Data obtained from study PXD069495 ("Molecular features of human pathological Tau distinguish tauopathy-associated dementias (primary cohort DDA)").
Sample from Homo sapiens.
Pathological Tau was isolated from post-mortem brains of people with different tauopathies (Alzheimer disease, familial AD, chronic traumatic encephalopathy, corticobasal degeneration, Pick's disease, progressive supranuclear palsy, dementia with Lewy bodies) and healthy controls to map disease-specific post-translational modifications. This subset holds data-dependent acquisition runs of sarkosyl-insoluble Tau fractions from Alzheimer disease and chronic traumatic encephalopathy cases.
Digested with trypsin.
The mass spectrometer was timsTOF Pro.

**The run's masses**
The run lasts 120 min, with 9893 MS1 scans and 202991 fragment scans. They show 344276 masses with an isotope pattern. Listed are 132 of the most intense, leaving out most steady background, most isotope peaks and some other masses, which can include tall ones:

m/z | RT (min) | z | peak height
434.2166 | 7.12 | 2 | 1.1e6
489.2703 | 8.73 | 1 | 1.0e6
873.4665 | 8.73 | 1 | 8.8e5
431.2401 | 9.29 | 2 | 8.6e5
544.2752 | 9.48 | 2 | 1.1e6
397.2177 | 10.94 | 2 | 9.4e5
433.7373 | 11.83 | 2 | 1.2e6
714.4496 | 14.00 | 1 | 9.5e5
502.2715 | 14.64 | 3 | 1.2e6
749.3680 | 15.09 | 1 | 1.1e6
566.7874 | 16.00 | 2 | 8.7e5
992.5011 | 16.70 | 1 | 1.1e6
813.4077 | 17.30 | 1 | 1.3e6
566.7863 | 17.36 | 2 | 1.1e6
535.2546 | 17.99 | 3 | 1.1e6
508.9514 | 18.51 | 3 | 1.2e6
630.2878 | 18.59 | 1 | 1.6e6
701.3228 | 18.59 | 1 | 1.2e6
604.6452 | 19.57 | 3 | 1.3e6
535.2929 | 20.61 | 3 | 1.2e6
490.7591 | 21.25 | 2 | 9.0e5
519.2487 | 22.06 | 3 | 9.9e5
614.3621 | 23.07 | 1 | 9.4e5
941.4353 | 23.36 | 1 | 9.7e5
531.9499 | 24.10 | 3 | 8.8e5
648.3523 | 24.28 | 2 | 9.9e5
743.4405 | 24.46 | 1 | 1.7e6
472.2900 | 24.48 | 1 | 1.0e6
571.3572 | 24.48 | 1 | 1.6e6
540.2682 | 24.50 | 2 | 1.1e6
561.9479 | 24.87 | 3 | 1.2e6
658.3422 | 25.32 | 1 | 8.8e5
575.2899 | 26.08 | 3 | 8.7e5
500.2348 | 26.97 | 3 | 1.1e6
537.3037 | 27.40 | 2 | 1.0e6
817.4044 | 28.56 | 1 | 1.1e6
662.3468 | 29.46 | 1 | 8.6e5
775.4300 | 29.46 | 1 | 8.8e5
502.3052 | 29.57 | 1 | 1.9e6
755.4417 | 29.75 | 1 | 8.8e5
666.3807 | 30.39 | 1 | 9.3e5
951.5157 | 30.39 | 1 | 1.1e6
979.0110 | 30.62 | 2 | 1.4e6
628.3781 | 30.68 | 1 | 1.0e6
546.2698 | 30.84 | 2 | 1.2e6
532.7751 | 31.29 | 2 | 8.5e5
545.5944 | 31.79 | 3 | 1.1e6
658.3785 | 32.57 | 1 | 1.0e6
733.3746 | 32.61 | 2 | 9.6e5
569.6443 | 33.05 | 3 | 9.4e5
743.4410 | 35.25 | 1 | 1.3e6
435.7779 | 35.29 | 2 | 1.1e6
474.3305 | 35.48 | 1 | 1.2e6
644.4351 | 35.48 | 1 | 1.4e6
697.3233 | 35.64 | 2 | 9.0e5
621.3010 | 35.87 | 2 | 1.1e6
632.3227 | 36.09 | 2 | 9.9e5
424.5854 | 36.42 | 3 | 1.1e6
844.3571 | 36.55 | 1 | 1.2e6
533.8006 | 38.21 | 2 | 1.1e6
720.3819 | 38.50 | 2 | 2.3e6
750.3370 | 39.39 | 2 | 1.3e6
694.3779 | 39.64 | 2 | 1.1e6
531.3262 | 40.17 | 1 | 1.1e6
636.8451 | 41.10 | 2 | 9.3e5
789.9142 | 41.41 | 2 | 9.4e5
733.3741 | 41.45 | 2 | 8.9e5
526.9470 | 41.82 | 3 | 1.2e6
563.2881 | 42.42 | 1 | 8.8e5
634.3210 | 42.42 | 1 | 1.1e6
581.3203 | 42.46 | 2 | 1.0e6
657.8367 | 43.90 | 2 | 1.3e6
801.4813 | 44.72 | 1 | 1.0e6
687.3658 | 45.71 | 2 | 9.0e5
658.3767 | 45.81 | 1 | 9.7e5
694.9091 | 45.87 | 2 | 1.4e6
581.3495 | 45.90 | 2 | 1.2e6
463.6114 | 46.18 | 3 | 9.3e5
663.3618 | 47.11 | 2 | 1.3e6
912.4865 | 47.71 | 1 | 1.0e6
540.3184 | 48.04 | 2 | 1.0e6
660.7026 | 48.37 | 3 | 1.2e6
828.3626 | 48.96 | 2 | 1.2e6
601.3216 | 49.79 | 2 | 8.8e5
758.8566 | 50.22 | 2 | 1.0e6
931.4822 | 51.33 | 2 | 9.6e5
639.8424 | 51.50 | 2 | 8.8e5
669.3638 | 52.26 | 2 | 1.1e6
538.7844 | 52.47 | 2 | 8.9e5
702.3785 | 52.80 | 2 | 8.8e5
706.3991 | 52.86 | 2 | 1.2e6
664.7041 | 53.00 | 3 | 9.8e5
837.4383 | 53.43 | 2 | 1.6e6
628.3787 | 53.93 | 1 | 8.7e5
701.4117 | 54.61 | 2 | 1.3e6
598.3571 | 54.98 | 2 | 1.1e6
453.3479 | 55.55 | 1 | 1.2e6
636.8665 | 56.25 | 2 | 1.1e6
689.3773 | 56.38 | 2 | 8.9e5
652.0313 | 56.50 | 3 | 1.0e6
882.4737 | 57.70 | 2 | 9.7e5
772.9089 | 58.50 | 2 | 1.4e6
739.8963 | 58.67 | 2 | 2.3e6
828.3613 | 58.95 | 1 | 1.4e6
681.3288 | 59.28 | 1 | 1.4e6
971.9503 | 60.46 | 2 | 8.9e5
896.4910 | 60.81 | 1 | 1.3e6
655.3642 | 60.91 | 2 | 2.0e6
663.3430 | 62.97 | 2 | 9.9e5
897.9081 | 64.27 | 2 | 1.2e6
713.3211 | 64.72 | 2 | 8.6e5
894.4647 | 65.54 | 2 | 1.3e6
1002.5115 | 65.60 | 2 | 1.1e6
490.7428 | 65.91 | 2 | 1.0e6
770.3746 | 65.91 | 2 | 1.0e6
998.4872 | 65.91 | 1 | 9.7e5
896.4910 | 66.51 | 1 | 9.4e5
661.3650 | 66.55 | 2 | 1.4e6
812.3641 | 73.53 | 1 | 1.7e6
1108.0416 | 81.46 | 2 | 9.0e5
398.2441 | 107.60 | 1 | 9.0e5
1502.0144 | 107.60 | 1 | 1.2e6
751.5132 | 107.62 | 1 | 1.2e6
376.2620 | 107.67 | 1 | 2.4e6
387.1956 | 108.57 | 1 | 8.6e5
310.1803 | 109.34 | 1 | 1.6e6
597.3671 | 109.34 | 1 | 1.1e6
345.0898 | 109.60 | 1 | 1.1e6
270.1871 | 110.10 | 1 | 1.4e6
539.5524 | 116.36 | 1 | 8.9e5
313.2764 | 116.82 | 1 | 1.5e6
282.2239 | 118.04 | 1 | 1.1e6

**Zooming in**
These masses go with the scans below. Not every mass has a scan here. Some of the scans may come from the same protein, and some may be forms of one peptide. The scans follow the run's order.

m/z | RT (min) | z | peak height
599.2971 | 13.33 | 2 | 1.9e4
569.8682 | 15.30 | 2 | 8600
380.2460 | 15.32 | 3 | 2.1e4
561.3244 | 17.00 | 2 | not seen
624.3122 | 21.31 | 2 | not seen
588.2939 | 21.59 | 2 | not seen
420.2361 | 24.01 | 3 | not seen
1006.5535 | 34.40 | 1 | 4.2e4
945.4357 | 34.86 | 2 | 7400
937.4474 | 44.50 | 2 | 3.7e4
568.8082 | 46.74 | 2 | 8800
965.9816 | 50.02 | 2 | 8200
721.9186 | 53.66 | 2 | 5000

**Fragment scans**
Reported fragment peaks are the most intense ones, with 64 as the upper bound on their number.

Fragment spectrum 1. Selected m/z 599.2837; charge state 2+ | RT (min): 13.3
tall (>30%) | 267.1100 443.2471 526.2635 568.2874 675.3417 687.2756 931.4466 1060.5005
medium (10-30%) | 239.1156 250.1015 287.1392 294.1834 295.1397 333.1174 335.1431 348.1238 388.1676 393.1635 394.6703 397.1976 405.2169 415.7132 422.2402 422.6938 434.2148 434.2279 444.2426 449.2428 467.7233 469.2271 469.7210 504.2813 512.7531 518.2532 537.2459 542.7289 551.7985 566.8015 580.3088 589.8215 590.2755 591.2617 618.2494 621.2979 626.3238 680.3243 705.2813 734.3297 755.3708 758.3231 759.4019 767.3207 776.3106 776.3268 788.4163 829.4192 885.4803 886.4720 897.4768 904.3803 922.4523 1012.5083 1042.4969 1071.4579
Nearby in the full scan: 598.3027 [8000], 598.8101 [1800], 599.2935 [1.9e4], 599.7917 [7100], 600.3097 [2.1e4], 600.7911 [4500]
Candidate sequences:
- HETSYSAQFK (prob. 0.99)
From: Microtubule-associated protein 6 (MAP6, Q96JE9)
Fragment matches: 294.1834 (y(2)); 422.2402 (y(3)); 580.3088 (y(5)); 415.7132 (y(7)++); 931.4466 (y(8)); 1060.5005 (y(9)); 267.1100 (b(2)); 618.2494 (b(5)); 705.2813 (b(6)); 776.3268 (b(7)); 904.3803 (b(8)); 405.2169 (y(3)-NH3); 1042.4969 (y(9)-H2O); 687.2756 (b(6)-H2O); 758.3231 (b(7)-H2O); 239.1156 (a(2)); 590.2755 (p-H2O++)

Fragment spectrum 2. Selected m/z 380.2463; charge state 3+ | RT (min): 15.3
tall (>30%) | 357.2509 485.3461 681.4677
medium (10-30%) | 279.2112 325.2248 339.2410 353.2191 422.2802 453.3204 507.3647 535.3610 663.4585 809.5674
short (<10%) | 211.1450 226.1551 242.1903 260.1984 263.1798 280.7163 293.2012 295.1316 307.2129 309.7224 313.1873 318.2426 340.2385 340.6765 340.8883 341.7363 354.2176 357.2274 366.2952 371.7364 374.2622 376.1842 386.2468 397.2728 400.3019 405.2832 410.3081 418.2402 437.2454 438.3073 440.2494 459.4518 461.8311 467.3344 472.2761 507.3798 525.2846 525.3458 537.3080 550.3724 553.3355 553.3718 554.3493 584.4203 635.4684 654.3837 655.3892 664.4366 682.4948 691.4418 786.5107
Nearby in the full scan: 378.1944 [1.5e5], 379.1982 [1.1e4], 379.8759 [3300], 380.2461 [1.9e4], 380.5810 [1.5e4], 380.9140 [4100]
Candidate sequences:
- TDIKPVKPIK (prob. 0.99)
From: Microtubule-associated protein 6 (MAP6, Q96JE9)
Fragment matches: 260.1984 (y(2)); 357.2509 (y(3)); 485.3461 (y(4)); 584.4203 (y(5)); 681.4677 (y(6)); 809.5674 (y(7)); 405.2832 (y(7)++); 461.8311 (y(8)++); 654.3837 (b(6)); 339.2410 (y(3)-H2O); 467.3344 (y(4)-H2O); 664.4366 (y(6)-NH3); 453.3204 (y(8)-NH3++); 440.2494 (b(4)-H2O); 537.3080 (b(5)-H2O); 211.1450 (internal PI); 226.1551 (internal KP); 325.2248 (internal KPV); 422.2802 (internal PVKP); 438.3073 (internal IKPV); 535.3610 (internal PVKPI)

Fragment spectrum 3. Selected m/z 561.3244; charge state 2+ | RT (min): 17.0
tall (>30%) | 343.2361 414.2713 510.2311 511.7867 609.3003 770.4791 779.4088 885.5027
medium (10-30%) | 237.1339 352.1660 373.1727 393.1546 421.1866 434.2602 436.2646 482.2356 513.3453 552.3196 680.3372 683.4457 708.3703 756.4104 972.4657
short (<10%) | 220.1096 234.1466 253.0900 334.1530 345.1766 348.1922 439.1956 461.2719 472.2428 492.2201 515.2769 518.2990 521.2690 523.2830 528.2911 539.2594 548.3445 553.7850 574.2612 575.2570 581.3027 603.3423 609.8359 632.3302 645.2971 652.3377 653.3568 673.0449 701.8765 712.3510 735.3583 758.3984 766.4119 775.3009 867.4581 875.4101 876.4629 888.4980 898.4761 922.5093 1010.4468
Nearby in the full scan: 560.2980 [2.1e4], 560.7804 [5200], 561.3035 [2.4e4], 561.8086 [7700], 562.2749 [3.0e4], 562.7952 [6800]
Candidate sequences:
- VHDSAVVAPVK (prob. 0.99)
From: Microtubule-associated protein 6 (MAP6, Q96JE9)
Fragment matches: 343.2361 (y(3)); 414.2713 (y(4)); 513.3453 (y(5)); 683.4457 (y(7)); 770.4791 (y(8)); 885.5027 (y(9)); 511.7867 (y(10)++); 237.1339 (b(2)); 352.1660 (b(3)); 439.1956 (b(4)); 510.2311 (b(5)); 609.3003 (b(6)); 708.3703 (b(7)); 779.4088 (b(8)); 876.4629 (b(9)); 334.1530 (b(3)-H2O); 421.1866 (b(4)-H2O); 492.2201 (b(5)-H2O); 482.2356 (a(5)); 581.3027 (a(6)); 552.3196 (p-H2O++); 373.1727 (internal DSAV)

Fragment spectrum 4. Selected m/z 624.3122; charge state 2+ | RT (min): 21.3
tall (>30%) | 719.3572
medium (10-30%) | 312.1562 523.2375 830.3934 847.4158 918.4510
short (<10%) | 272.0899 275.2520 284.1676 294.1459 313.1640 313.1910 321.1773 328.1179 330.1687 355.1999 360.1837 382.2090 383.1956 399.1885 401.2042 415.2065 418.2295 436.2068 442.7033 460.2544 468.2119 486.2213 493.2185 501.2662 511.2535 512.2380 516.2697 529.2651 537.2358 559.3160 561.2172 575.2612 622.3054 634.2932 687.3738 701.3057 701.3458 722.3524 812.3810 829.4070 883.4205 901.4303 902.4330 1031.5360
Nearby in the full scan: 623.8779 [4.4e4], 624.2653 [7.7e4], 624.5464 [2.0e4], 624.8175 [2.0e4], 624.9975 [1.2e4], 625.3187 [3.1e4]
Candidate sequences:
- ESLAQPVSDSSK (prob. 0.99)
From: Microtubule-associated protein 6 (MAP6, Q96JE9)
Fragment matches: 321.1773 (y(3)); 436.2068 (y(4)); 523.2375 (y(5)); 622.3054 (y(6)); 719.3572 (y(7)); 360.1837 (y(7)++); 847.4158 (y(8)); 918.4510 (y(9)); 1031.5360 (y(10)); 516.2697 (y(10)++); 330.1687 (b(3)); 401.2042 (b(4)); 529.2651 (b(5)); 701.3458 (y(7)-H2O); 829.4070 (y(8)-H2O); 830.3934 (y(8)-NH3); 415.2065 (y(8)-H2O++); 901.4303 (y(9)-NH3); 312.1562 (b(3)-H2O); 383.1956 (b(4)-H2O); 511.2535 (b(5)-H2O); 512.2380 (b(5)-NH3); 501.2662 (a(5)); 399.1885 (internal PVSD); 486.2213 (internal PVSDS)

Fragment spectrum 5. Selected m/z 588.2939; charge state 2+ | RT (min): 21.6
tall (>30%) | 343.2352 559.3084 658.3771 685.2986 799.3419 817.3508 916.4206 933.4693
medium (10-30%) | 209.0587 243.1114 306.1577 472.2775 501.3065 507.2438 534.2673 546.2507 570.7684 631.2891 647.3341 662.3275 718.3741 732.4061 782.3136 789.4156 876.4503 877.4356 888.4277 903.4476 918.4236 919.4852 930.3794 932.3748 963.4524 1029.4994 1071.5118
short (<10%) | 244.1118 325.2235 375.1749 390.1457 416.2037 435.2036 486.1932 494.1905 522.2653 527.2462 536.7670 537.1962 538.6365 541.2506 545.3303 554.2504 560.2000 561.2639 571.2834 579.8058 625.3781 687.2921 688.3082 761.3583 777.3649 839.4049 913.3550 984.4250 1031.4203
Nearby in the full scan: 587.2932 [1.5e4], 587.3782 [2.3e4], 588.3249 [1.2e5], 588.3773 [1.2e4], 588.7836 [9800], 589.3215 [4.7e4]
Candidate sequences:
- NQGSMVSEPVK (prob. 0.99)
From: Microtubule-associated protein 6 (MAP6, Q96JE9)
Fragment matches: 343.2352 (y(3)); 472.2775 (y(4)); 559.3084 (y(5)); 658.3771 (y(6)); 789.4156 (y(7)); 876.4503 (y(8)); 933.4693 (y(9)); 243.1114 (b(2)); 325.2235 (y(3)-H2O); 522.2653 (y(10)-H2O++)

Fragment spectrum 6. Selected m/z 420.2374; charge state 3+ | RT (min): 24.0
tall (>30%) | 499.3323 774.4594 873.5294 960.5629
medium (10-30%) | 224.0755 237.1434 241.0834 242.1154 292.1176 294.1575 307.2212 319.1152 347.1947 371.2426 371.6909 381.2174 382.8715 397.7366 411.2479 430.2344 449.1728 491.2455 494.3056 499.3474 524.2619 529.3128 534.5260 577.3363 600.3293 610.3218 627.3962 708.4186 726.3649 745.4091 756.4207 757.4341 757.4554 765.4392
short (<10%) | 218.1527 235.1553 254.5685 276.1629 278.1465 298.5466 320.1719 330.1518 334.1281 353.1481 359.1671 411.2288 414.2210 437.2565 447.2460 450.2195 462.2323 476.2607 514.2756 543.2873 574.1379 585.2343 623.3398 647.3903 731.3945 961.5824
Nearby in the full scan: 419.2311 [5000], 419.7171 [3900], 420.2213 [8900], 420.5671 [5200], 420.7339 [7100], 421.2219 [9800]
Candidate sequences:
- SGGPSVFQKPVR (prob. 0.99)
From: Serine/threonine-protein kinase BRSK1 (BRSK1, Q8TDC3)
Fragment matches: 371.2426 (y(3)); 499.3323 (y(4)); 627.3962 (y(5)); 774.4594 (y(6)); 873.5294 (y(7)); 960.5629 (y(8)); 529.3128 (y(9)++); 757.4341 (y(6)-NH3); 577.3363 (y(11)-H2O++); 242.1154 (internal GPS); 462.2323 (internal SVFQ)

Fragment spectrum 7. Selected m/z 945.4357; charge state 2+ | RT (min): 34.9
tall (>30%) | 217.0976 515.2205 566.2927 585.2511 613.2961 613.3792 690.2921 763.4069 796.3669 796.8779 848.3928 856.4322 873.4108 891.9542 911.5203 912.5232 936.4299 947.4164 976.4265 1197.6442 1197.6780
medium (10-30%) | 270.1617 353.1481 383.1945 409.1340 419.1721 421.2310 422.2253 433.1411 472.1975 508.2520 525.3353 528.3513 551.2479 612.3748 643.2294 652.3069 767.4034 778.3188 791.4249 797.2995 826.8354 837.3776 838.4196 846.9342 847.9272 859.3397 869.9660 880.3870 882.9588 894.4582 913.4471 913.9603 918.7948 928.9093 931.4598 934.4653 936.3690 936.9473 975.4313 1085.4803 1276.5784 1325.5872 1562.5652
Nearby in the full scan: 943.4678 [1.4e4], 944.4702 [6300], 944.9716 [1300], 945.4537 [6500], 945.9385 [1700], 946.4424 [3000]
Candidate sequences:
- SGPGPGLGSGSTSGPADSVM[+15.9949]R (prob. 0.90)
From: Microtubule-associated protein 6 (MAP6, Q96JE9)
Fragment matches: 421.2310 (y(3)); 508.2520 (y(4)); 848.3928 (y(8)); 796.3669 (y(17)++); 873.4108 (y(19)++); 566.2927 (b(7)); 936.4299 (p-H2O++)

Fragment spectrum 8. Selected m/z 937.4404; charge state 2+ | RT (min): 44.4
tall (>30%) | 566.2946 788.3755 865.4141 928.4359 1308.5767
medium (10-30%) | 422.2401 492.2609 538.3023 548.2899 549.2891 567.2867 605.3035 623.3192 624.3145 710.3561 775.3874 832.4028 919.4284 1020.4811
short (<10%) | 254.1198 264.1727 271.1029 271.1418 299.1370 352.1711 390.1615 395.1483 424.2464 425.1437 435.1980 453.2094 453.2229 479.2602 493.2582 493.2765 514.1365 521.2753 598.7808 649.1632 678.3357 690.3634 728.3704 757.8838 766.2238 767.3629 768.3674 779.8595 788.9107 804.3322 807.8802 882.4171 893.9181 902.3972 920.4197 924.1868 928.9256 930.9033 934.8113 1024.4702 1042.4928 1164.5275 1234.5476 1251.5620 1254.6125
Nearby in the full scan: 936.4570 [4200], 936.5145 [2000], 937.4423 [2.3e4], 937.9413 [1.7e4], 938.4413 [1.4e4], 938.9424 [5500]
Relative to scan 7, this peptide measures about 15.99 Da lighter. Shared peaks include scan 7's b(7). Moved by the same mass, divided by the ion's charge: scan 7's y(4) to 492.2609, y(8) to 832.4028, y(17)++ to 788.3755, y(19)++ to 865.4141.
Candidate sequences:
- SGPGPGLGSGSTSGPADSVMR (prob. 0.99)
From: Microtubule-associated protein 6 (MAP6, Q96JE9)
Fragment matches: 492.2609 (y(4)); 678.3357 (y(6)); 775.3874 (y(7)); 832.4028 (y(8)); 919.4284 (y(9)); 1020.4811 (y(10)); 1164.5275 (y(12)); 1251.5620 (y(13)); 1308.5767 (y(14)); 788.3755 (y(17)++); 865.4141 (y(19)++); 893.9181 (y(20)++); 299.1370 (b(4)); 453.2094 (b(6)); 566.2946 (b(7)); 623.3192 (b(8)); 710.3561 (b(9)); 767.3629 (b(10)); 1042.4928 (b(13)); 902.3972 (y(9)-NH3); 1234.5476 (y(13)-NH3); 779.8595 (y(17)-NH3++); 807.8802 (y(18)-H2O++); 435.1980 (b(6)-H2O); 548.2899 (b(7)-H2O); 605.3035 (b(8)-H2O); 1024.4702 (b(13)-H2O); 271.1418 (a(4)); 538.3023 (a(7)); 928.4359 (p-H2O++); 928.9256 (p-NH3++); 422.2401 (internal PGPGL); 479.2602 (internal PGPGLG)

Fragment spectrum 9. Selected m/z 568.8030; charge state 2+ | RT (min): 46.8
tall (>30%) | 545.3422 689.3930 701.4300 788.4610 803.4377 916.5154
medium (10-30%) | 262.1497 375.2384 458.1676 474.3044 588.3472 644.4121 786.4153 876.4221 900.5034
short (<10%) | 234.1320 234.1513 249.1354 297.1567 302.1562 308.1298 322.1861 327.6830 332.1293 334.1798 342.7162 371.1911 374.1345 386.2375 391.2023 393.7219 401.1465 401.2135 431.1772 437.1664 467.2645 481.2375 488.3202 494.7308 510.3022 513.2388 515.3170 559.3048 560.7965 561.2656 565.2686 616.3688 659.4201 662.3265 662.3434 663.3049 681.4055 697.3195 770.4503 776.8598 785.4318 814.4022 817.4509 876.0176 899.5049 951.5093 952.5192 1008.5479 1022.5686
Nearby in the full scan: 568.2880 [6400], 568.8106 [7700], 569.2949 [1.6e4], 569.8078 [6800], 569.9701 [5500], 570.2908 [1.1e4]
Candidate sequences:
- GYLNTNVLSR (prob. 0.90)
From: Sodium-dependent neutral amino acid transporter SLC6A17 (SLC6A17, Q9H1V8)
Fragment matches: 262.1497 (y(2)); 375.2384 (y(3)); 474.3044 (y(4)); 588.3472 (y(5)); 689.3930 (y(6)); 803.4377 (y(7)); 916.5154 (y(8)); 334.1798 (b(3)); 663.3049 (b(6)); 785.4318 (y(7)-H2O); 786.4153 (y(7)-NH3); 899.5049 (y(8)-NH3)

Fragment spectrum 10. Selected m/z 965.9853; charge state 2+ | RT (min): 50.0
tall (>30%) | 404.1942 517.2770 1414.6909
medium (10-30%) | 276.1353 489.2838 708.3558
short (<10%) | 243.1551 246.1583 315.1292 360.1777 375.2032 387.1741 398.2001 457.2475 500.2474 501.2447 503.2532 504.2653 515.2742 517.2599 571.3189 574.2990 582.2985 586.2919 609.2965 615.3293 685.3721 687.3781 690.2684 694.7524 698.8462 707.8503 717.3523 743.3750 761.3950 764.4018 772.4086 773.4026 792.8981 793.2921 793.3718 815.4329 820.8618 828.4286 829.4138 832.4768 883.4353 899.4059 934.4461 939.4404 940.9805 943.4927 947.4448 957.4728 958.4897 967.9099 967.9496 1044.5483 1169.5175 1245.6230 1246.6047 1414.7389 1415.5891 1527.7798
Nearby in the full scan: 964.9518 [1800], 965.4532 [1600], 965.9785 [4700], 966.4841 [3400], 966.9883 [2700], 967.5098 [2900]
Candidate sequences:
- FQQIPASDTQQLAQEAR (prob. 0.99)
From: Regulator of G-protein signaling 14 (RGS14, O43566)
Fragment matches: 246.1583 (y(2)); 375.2032 (y(3)); 503.2532 (y(4)); 574.2990 (y(5)); 687.3781 (y(6)); 815.4329 (y(7)); 943.4927 (y(8)); 1044.5483 (y(9)); 1246.6047 (y(11)); 1414.6909 (y(13)); 707.8503 (y(13)++); 1527.7798 (y(14)); 764.4018 (y(14)++); 828.4286 (y(15)++); 276.1353 (b(2)); 404.1942 (b(3)); 517.2770 (b(4)); 685.3721 (b(6)); 772.4086 (b(7)); 698.8462 (y(13)-H2O++); 883.4353 (y(16)-H2O++); 500.2474 (b(4)-NH3); 489.2838 (a(4)); 957.4728 (p-NH3++)

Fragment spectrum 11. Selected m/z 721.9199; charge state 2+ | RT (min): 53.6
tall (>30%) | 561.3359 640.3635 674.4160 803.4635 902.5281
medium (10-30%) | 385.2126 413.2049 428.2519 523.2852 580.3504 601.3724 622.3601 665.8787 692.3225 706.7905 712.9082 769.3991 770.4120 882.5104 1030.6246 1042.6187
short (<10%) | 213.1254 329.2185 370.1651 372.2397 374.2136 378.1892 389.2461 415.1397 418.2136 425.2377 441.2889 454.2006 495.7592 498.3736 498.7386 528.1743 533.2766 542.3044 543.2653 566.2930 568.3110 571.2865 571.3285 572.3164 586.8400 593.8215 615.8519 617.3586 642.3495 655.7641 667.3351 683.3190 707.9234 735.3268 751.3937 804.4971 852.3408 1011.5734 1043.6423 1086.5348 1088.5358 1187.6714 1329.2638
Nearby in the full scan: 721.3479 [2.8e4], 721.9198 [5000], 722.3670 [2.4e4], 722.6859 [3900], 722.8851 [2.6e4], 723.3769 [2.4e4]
Candidate sequences: not identified

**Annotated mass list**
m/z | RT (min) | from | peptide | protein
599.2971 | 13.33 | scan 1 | HETSYSAQFK | MAP6
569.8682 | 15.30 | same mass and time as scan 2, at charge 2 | TDIKPVKPIK | MAP6
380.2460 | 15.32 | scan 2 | TDIKPVKPIK | MAP6
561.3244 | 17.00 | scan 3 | VHDSAVVAPVK | MAP6
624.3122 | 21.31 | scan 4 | ESLAQPVSDSSK | MAP6
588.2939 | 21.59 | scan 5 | NQGSMVSEPVK | MAP6
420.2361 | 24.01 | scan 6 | SGGPSVFQKPVR | BRSK1
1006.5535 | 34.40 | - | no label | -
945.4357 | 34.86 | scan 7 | SGPGPGLGSGSTSGPADSVM[+15.9949]R | MAP6
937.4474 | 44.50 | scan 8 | SGPGPGLGSGSTSGPADSVMR | MAP6
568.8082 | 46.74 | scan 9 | GYLNTNVLSR | SLC6A17
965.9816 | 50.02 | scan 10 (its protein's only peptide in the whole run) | FQQIPASDTQQLAQEAR | RGS14 (rests on one peptide)
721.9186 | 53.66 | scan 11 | no label | -

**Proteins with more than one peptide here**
- Scans 1, 2, 3, 4, 5, 7 and 8: 6 peptides of Microtubule-associated protein 6 (MAP6, Q96JE9). These scans cover residues 102-122, 309-318, 332-341, 439-450, 660-670 and 693-703 of its 813 residues.